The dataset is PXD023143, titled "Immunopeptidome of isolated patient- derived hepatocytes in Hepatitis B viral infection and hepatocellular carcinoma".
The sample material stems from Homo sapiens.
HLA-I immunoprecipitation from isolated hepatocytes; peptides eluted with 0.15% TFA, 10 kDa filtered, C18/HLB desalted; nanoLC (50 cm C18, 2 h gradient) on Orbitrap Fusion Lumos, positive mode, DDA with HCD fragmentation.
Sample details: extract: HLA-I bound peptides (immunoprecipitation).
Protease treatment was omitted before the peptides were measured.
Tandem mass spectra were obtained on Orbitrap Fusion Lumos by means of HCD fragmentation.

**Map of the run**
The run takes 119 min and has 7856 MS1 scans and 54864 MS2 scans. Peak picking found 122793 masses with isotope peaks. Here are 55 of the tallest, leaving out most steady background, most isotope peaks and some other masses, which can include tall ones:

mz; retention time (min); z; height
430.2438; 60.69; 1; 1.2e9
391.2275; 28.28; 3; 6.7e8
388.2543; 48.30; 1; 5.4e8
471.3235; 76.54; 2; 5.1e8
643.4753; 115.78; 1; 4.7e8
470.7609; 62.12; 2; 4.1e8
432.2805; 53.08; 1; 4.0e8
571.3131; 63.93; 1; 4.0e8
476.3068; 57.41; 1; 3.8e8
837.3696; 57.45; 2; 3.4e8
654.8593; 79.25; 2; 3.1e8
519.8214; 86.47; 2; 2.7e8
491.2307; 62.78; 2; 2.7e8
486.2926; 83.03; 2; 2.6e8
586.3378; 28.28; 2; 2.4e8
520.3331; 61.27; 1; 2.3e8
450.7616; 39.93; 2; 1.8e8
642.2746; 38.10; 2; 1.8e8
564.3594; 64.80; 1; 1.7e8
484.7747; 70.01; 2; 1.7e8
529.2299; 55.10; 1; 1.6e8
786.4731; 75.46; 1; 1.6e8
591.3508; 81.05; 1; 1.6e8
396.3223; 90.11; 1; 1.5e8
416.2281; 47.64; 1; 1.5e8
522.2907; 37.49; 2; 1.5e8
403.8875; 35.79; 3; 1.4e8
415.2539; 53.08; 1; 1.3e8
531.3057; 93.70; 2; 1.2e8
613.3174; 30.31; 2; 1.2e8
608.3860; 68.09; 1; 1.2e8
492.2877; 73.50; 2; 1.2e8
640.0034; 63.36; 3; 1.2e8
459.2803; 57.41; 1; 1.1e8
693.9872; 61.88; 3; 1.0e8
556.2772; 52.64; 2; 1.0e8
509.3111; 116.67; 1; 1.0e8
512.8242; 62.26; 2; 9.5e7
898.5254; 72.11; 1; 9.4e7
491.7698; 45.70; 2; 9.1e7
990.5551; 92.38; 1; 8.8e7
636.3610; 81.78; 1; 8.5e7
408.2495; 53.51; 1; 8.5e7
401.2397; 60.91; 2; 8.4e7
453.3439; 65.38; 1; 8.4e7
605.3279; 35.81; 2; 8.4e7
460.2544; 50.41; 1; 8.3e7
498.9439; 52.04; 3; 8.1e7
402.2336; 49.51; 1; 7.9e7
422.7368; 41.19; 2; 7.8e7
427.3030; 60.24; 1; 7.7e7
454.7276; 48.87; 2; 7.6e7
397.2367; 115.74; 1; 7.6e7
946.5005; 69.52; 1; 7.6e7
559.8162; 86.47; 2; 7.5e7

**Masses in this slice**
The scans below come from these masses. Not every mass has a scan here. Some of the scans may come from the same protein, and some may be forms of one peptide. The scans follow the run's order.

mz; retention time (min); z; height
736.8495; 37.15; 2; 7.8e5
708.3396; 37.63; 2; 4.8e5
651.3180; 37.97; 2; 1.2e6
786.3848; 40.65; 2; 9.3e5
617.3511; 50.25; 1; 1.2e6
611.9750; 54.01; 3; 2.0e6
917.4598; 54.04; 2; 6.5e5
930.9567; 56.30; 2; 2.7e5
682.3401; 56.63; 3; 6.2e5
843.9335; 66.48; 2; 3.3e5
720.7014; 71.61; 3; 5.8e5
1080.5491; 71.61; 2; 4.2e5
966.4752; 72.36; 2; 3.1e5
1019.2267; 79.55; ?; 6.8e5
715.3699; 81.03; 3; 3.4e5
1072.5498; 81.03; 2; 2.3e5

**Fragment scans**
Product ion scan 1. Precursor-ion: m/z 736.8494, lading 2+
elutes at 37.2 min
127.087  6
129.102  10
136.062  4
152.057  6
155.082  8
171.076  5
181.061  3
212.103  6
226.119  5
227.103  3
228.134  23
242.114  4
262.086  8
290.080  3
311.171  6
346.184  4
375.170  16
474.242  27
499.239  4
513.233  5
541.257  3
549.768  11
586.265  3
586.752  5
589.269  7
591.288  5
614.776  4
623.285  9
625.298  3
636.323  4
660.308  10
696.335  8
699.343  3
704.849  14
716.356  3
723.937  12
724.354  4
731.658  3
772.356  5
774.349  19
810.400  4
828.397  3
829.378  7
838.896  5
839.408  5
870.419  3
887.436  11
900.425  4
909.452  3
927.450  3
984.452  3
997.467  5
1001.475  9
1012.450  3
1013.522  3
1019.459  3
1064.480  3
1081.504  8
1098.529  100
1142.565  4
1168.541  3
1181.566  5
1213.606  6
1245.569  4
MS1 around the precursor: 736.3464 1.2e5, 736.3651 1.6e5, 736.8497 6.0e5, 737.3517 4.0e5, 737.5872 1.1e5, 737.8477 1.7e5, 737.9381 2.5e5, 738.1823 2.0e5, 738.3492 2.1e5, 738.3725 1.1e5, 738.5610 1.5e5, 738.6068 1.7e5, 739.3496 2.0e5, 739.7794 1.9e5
Putative peptide: LNM(+15.99)PNLNADQRNG [confident, 99%]
From: Immunoglobulin G-binding protein A (spa, P38507, Staphylococcus aureus), a common contaminant
Assignments:
346.184	y3
474.242	y4
589.269	y5
660.308	y6
774.349	y7
887.436	y8
1001.475	y9
1098.529	y10
549.768	y10++
1245.569	y11
623.285	y11++
228.134	b2
375.170	b3
586.265	b5
699.343	b6
984.452	y9-NH3
1081.504	y10-NH3
541.257	y10-NH3++
1181.566	y11-CH4SO
591.288	y11-CH4SO++
614.776	y11-NH3++
311.171	b3-CH4SO
704.849	precursor-CH4SO++
212.103	internal PN
262.086	internal NM(+15.99)
625.298	internal PNLNAD

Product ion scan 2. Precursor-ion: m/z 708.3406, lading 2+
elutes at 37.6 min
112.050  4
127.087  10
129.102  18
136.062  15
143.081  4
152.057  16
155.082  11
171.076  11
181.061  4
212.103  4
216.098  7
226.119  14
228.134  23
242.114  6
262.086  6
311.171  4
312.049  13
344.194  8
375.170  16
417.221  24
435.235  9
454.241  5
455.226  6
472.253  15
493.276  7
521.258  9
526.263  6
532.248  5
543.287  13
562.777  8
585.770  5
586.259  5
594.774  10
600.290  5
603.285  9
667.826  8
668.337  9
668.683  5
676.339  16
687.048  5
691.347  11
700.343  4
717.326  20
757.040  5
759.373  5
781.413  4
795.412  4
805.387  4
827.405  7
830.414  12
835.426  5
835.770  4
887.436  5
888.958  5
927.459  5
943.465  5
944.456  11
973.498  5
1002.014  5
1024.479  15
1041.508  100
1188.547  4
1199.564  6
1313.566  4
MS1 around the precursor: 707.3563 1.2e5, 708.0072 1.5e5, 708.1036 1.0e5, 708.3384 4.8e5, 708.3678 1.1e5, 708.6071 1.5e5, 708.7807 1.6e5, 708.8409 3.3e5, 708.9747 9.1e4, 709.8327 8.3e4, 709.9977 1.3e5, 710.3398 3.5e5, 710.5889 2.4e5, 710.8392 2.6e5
Against scan 1, the neutral mass is about 57.02 Da lighter. Shared peaks include that scan's b2, b3 and b5. Moved by the same mass: scan 1's y4 to 417.221 (y3 here), y5 to 532.248 (y4 here), y6 to 603.285 (y5 here), y7 to 717.326 (y6 here), y8 to 830.414 (y7 here).
Putative peptide: LNM(+15.99)PNLNADQRN [confident, 99%]
From: Immunoglobulin G-binding protein A (spa, P38507, Staphylococcus aureus), a common contaminant
Assignments:
417.221	y3
532.248	y4
603.285	y5
717.326	y6
830.414	y7
944.456	y8
1041.508	y9
521.258	y9++
1188.547	y10
594.774	y10++
228.134	b2
375.170	b3
586.259	b5
1024.479	y9-NH3
562.777	y10-CH4SO++
585.770	y10-H2O++
311.171	b3-CH4SO
676.339	precursor-CH4SO++
212.103	internal PN
262.086	internal NM(+15.99)

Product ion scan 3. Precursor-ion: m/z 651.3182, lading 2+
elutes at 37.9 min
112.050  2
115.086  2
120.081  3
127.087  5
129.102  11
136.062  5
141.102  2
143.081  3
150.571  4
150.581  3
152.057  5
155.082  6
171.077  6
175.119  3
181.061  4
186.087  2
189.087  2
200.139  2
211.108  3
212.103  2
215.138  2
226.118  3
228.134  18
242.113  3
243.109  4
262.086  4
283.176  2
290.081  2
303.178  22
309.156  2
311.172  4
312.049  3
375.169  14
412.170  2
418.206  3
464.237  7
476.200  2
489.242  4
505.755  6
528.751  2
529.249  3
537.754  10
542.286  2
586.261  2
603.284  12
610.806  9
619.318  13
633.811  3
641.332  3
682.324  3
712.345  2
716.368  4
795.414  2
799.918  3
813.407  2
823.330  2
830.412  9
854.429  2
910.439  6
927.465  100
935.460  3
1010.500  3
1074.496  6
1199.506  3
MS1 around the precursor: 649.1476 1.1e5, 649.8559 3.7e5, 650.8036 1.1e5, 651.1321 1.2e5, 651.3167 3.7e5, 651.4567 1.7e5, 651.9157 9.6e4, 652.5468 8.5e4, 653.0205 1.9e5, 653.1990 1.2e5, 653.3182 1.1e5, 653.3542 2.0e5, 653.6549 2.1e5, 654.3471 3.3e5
Against scan 2, this peptide measures about 114.04 Da lighter. The peaks in common include that scan's b2, b3 and b5. Shifted by that mass: that scan's y3 to 303.178 (y2 here), y4 to 418.206 (y3 here), y5 to 489.242 (y4 here), y6 to 603.284 (y5 here), y7 to 716.368 (y6 here).
Putative peptide: LNM(+15.99)PNLNADQR [confident, 99%]
From: Immunoglobulin G-binding protein A (spa, P38507, Staphylococcus aureus), a common contaminant
Assignments:
175.119	y1
303.178	y2
418.206	y3
489.242	y4
603.284	y5
716.368	y6
830.412	y7
927.465	y8
464.237	y8++
1074.496	y9
537.754	y9++
228.134	b2
375.169	b3
586.261	b5
910.439	y8-NH3
1010.500	y9-CH4SO
505.755	y9-CH4SO++
528.751	y9-H2O++
211.108	b2-NH3
311.172	b3-CH4SO
682.324	b6-NH3
935.460	b9-CH4SO
200.139	a2
619.318	precursor-CH4SO++
186.087	internal NA
212.103	internal PN
262.086	internal NM(+15.99)
529.249	y9-H2O++ isotope

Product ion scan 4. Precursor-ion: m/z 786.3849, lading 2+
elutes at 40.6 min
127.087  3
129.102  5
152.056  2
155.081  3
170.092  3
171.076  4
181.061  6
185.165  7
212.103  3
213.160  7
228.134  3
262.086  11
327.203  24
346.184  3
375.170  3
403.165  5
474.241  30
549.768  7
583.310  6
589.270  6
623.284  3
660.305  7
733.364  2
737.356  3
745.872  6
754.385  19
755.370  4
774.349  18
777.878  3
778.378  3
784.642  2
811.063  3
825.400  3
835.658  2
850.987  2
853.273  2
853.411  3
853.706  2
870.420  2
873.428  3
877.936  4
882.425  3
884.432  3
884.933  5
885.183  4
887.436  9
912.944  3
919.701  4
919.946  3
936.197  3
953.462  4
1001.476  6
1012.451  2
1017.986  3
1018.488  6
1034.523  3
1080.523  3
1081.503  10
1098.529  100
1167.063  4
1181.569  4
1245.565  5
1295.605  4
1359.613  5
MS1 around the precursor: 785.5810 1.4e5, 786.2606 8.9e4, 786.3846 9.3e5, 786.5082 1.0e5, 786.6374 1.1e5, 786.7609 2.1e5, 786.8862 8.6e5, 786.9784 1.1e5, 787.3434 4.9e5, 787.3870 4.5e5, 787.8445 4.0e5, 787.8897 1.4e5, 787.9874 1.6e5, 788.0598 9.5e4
Against scan 1, this peptide measures about 99.07 Da heavier. Shared peaks include that scan's y5, y6, y7, y8, y9, y10++, y11 and y11++. Shifted by that mass: that scan's b2 to 327.203 (b3 here), b3 to 474.241 (b4 here).
Putative peptide: VLNM(+15.99)PNLNADQRNG [confident, 99%]
From: Immunoglobulin G-binding protein A (spa, P38507, Staphylococcus aureus), a common contaminant
Assignments:
346.184	y3
589.270	y5
660.305	y6
774.349	y7
887.436	y8
1001.476	y9
549.768	y10++
1245.565	y11
623.284	y11++
1359.613	y12
213.160	b2
327.203	b3
474.241	b4
1098.529	b10
1181.569	y11-CH4SO
1295.605	y12-CH4SO
1034.523	b10-CH4SO
1080.523	b10-H2O
1081.503	b10-NH3
185.165	a2
754.385	precursor-CH4SO++
777.878	precursor-NH3++
212.103	internal PN
228.134	internal LN
262.086	internal NM(+15.99)
375.170	internal LNM(+15.99)
778.378	precursor-NH3++ isotope

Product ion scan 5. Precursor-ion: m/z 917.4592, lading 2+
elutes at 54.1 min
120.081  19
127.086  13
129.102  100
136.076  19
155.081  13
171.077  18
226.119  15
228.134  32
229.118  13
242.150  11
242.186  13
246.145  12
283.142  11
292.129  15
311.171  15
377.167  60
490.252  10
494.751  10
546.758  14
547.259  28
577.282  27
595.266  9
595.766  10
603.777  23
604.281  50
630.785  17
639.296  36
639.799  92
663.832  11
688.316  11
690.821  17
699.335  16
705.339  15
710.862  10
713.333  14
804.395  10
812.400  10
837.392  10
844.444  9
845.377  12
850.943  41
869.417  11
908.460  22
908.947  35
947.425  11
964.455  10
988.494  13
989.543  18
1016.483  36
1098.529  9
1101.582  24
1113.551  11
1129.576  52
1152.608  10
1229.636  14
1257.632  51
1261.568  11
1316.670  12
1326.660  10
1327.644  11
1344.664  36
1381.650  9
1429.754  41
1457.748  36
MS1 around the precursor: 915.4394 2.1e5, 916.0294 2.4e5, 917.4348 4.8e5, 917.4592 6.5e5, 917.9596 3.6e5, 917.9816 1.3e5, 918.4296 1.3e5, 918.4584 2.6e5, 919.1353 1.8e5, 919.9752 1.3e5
Putative peptide: LNADQRNGFIQSLKDD [confident, 99%]
From: Immunoglobulin G-binding protein A (spa, P38507, Staphylococcus aureus), a common contaminant
Assignments:
377.167	y3
490.252	y4
577.282	y5
705.339	y6
710.862	y12++
228.134	b2
812.400	b7
869.417	b8
1016.483	b9
1129.576	b10
1257.632	b11
1344.664	b12
1457.748	b13
850.943	b15++
688.316	y6-NH3
1326.660	b12-H2O
1327.644	b12-NH3
663.832	b12-H2O++
988.494	a9
1101.582	a10
1229.636	a11
1316.670	a12
1429.754	a13
908.460	precursor-H2O++
908.947	precursor-NH3++
120.081	immonium F

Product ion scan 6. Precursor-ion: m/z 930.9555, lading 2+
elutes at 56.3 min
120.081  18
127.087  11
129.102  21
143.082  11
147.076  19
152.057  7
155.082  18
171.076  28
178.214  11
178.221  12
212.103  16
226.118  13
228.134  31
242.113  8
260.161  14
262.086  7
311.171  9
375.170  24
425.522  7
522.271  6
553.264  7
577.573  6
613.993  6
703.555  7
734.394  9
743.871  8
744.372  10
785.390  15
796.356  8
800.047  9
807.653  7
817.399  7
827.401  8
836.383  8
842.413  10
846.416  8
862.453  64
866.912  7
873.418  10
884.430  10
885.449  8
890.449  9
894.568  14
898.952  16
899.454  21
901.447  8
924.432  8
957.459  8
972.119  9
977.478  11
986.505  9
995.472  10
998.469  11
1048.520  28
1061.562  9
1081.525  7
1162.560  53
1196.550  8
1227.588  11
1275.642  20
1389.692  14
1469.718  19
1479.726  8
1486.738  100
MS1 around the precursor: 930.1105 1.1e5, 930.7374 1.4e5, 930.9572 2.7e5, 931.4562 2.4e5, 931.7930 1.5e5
Compared with scan 1, this peptide measures about 388.21 Da heavier. Recurring here: that scan's b2 and b3. Moved by the same mass: scan 1's y3 to 734.394 (y6 here), y4 to 862.453 (y7 here), y5 to 977.478 (y8 here), y6 to 1048.520 (y9 here), y7 to 1162.560 (y10 here).
Putative peptide: LNM(+15.99)PNLNADQRNGFIQ [confident, 99%]
From: Immunoglobulin G-binding protein A (spa, P38507, Staphylococcus aureus), a common contaminant
Assignments:
147.076	y1
260.161	y2
734.394	y6
862.453	y7
977.478	y8
1048.520	y9
1162.560	y10
1275.642	y11
1389.692	y12
1486.738	y13
743.871	y13++
228.134	b2
375.170	b3
884.430	b8
1469.718	y13-NH3
311.171	b3-CH4SO
522.271	b5-CH4SO
898.952	precursor-CH4SO++
212.103	internal PN
262.086	internal NM(+15.99)
120.081	immonium F
744.372	y13++ isotope
899.454	precursor-CH4SO++ isotope

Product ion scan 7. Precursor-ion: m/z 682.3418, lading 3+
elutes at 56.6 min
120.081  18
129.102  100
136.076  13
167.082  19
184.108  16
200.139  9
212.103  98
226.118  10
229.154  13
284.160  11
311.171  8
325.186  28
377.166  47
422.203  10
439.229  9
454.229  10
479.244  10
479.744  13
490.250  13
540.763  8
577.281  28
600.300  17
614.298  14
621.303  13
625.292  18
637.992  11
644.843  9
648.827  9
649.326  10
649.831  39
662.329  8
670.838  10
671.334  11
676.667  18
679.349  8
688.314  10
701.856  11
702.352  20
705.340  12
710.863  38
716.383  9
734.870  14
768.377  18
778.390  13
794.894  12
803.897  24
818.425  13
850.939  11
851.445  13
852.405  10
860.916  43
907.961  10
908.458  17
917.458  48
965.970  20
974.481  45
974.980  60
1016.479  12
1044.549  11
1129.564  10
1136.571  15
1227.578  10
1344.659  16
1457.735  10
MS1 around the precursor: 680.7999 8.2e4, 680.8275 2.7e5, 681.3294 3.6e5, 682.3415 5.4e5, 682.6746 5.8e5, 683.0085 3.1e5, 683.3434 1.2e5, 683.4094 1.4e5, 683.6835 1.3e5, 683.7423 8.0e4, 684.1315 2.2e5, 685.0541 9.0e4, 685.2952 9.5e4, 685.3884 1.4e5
Against scan 5, this peptide measures about 211.10 Da heavier. The peaks in common include scan 5's y3, y4, y5, y6 and y12++. Shifted by that mass: that scan's b2 to 439.229 (b4 here), b9 to 1227.578 (b11 here).
Putative peptide: PNLNADQRNGFIQSLKDD [confident, 99%]
From: Immunoglobulin G-binding protein A (spa, P38507, Staphylococcus aureus), a common contaminant
Assignments:
377.166	y3
490.250	y4
577.281	y5
705.340	y6
818.425	y7
710.863	y12++
768.377	y13++
803.897	y14++
860.916	y15++
917.458	y16++
974.481	y17++
212.103	b2
325.186	b3
439.229	b4
625.292	b6
540.763	b10++
1227.578	b11
614.298	b11++
670.838	b12++
734.870	b13++
778.390	b14++
688.314	y6-NH3
701.856	y12-H2O++
702.352	y12-NH3++
794.894	y14-H2O++
852.405	y15-NH3++
908.458	y16-H2O++
965.970	y17-NH3++
422.203	b4-NH3
662.329	b12-NH3++
184.108	a2
676.667	precursor-NH3+++
120.081	immonium F
671.334	b12++ isotope
974.980	y17++ isotope

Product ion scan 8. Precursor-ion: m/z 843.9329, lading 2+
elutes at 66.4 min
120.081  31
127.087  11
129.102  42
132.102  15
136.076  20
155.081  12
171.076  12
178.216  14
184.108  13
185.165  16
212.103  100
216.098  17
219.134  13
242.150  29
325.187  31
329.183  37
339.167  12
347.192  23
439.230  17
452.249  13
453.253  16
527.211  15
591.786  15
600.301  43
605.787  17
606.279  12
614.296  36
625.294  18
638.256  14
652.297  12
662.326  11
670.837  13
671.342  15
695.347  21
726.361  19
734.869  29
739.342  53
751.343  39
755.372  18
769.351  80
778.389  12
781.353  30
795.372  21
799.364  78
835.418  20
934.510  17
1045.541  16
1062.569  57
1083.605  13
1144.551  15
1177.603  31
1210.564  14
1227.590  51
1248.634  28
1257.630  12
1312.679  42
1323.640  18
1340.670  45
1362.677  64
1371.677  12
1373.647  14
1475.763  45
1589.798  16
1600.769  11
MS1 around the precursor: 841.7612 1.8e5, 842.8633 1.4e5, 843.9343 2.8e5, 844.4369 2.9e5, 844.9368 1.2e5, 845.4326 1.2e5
Relative to scan 7, this peptide measures about 358.15 Da lighter. The peaks in common include that scan's b3, b4, b6, b11, b11++, b12++, b13++ and b14++. Shifted by that mass: scan 7's y4 to 132.102 (y1 here), y5 to 219.134 (y2 here), y6 to 347.192 (y3 here).
Putative peptide: PNLNADQRNGFIQSL [confident, 99%]
From: Immunoglobulin G-binding protein A (spa, P38507, Staphylococcus aureus), a common contaminant
Assignments:
132.102	y1
219.134	y2
347.192	y3
934.510	y8
1062.569	y9
1177.603	y10
1248.634	y11
1362.677	y12
1475.763	y13
1589.798	y14
212.103	b2
325.187	b3
439.230	b4
625.294	b6
1227.590	b11
614.296	b11++
1340.670	b12
670.837	b12++
734.869	b13++
778.389	b14++
329.183	y3-H2O
1045.541	y9-NH3
1210.564	b11-NH3
605.787	b11-NH3++
1323.640	b12-NH3
662.326	b12-NH3++
726.361	b13-NH3++
184.108	a2
1312.679	a12
835.418	precursor-NH3++
216.098	internal QS
242.150	internal IQ
120.081	immonium F
671.342	b12++ isotope

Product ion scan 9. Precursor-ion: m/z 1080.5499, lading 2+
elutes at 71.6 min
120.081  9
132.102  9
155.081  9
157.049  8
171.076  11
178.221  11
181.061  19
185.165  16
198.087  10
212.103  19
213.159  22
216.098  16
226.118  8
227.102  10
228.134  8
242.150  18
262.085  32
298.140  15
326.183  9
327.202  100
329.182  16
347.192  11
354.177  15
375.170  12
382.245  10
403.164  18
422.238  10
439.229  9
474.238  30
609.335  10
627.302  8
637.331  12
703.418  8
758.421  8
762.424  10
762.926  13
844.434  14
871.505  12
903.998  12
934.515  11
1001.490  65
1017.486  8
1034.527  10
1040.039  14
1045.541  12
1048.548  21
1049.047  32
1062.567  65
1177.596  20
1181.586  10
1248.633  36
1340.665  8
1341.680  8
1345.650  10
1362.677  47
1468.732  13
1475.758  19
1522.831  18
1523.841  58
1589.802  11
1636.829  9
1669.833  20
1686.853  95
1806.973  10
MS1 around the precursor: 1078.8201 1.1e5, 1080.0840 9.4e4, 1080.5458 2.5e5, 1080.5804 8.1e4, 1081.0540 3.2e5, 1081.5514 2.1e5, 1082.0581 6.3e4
Compared with scan 4, this peptide measures about 588.33 Da heavier. The peaks in common include scan 4's b2, b3 and b4. Moved by the same mass: scan 4's y3 to 934.515 (y8 here), y5 to 1177.596 (y10 here), y6 to 1248.633 (y11 here), y7 to 1362.677 (y12 here), y8 to 1475.758 (y13 here).
Putative peptide: VLNM(+15.99)PNLNADQRNGFIQSL [confident, 99%]
From: Immunoglobulin G-binding protein A (spa, P38507, Staphylococcus aureus), a common contaminant
Assignments:
132.102	y1
347.192	y3
934.515	y8
1062.567	y9
1177.596	y10
1248.633	y11
1362.677	y12
1475.758	y13
1589.802	y14
1686.853	y15
213.159	b2
327.202	b3
474.238	b4
329.182	y3-H2O
1045.541	y9-NH3
1345.650	y12-NH3
1669.833	y15-NH3
1034.527	b10-CH4SO
1636.829	b15-CH4SO
185.165	a2
1048.548	precursor-CH4SO++
198.087	internal QS-H2O
212.103	internal PN
216.098	internal QS
228.134	internal LN
242.150	internal IQ
262.085	internal NM(+15.99)
375.170	internal LNM(+15.99)
439.229	internal PNLN
120.081	immonium F
1049.047	precursor-CH4SO++ isotope

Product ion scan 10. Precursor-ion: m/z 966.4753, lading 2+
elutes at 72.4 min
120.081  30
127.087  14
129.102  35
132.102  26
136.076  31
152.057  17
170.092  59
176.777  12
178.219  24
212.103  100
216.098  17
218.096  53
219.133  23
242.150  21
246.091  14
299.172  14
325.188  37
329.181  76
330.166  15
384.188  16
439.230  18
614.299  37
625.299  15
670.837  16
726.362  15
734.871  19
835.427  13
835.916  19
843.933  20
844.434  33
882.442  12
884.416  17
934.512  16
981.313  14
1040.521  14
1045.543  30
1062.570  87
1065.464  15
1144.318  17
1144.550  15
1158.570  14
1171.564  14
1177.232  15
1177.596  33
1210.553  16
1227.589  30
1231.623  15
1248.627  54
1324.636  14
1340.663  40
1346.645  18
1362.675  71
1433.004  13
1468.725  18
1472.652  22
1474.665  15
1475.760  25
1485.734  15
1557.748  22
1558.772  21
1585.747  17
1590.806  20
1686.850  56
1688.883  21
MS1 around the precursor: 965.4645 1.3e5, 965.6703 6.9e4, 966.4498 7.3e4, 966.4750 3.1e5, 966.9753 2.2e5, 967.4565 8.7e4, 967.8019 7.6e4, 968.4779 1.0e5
Against scan 8, the neutral mass is about 245.08 Da heavier. Recurring here: scan 8's y1, y2, y8, y9, y10, y11, y12 and y13. Shifted by that mass: that scan's b11 to 1472.652 (b13 here), b12 to 1585.747 (b14 here).
Putative peptide: NMPNLNADQRNGFIQSL [confident, 99%]
From: Immunoglobulin G-binding protein A (spa, P38507, Staphylococcus aureus), a common contaminant
Assignments:
132.102	y1
219.133	y2
934.512	y8
1062.570	y9
1177.596	y10
1248.627	y11
1362.675	y12
1475.760	y13
1686.850	y15
843.933	y15++
246.091	b2
1472.652	b13
1585.747	b14
329.181	y3-H2O
330.166	y3-NH3
1045.543	y9-NH3
1231.623	y11-NH3
835.427	y15-NH3++
218.096	a2
1557.748	a14
212.103	internal PN
216.098	internal QS
242.150	internal IQ
299.172	internal LNA
325.188	internal PNL
439.230	internal PNLN
120.081	immonium F
844.434	y15++ isotope

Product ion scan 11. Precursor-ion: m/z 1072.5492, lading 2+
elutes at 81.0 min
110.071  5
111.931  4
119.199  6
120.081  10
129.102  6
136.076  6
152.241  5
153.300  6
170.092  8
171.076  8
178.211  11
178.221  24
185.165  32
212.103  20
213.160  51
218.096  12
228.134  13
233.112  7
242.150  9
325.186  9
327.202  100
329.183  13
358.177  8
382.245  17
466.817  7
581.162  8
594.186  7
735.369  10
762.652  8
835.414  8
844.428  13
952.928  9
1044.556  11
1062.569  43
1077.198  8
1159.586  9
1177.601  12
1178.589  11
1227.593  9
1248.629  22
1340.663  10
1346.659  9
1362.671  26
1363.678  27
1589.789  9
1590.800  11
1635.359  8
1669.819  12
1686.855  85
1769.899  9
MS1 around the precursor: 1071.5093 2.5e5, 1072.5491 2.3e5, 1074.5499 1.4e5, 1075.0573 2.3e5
Against scan 9, this peptide measures about 16.00 Da lighter. Shared peaks include scan 9's b2, b3, y9, y10, y11, y12, y14 and y15.
Putative peptide: VLNMPNLNADQRNGFIQSL [fairly confident, 90%]
From: Immunoglobulin G-binding protein A (spa, P38507, Staphylococcus aureus), a common contaminant
Assignments:
1062.569	y9
1177.601	y10
1248.629	y11
1362.671	y12
1589.789	y14
1686.855	y15
213.160	b2
327.202	b3
329.183	y3-H2O
1044.556	y9-H2O
1159.586	y10-H2O
1669.819	y15-NH3
835.414	y15-NH3++
185.165	a2
212.103	internal PN
228.134	internal LN
242.150	internal IQ
325.186	internal PNL
120.081	immonium F
1363.678	y12 isotope
1590.800	y14 isotope

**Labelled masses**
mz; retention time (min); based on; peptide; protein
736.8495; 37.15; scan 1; LNM(+15.99)PNLNADQRNG; spa of Staphylococcus aureus, a contaminant
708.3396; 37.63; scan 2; LNM(+15.99)PNLNADQRN; spa of Staphylococcus aureus, a contaminant
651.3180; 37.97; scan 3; LNM(+15.99)PNLNADQR; spa of Staphylococcus aureus, a contaminant
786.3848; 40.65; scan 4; VLNM(+15.99)PNLNADQRNG; spa of Staphylococcus aureus, a contaminant
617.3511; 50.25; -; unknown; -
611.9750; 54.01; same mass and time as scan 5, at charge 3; LNADQRNGFIQSLKDD; spa of Staphylococcus aureus, a contaminant
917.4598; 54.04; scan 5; LNADQRNGFIQSLKDD; spa of Staphylococcus aureus, a contaminant
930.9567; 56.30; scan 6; LNM(+15.99)PNLNADQRNGFIQ; spa of Staphylococcus aureus, a contaminant
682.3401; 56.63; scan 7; PNLNADQRNGFIQSLKDD; spa of Staphylococcus aureus, a contaminant
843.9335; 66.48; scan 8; PNLNADQRNGFIQSL; spa of Staphylococcus aureus, a contaminant
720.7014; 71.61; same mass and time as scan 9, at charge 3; VLNM(+15.99)PNLNADQRNGFIQSL; spa of Staphylococcus aureus, a contaminant
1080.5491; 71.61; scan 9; VLNM(+15.99)PNLNADQRNGFIQSL; spa of Staphylococcus aureus, a contaminant
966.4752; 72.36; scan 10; NMPNLNADQRNGFIQSL; spa of Staphylococcus aureus, a contaminant
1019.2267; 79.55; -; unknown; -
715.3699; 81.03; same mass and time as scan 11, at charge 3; VLNMPNLNADQRNGFIQSL; spa of Staphylococcus aureus, a contaminant
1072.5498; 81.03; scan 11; VLNMPNLNADQRNGFIQSL; spa of Staphylococcus aureus, a contaminant

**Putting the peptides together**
- Scans 1, 2, 3, 4, 5, 6, 7, 8, 9, 10 and 11: 10 peptides of Immunoglobulin G-binding protein A (spa, P38507, Staphylococcus aureus), a common contaminant. These scans cover residues 50-71 of its 508 residues.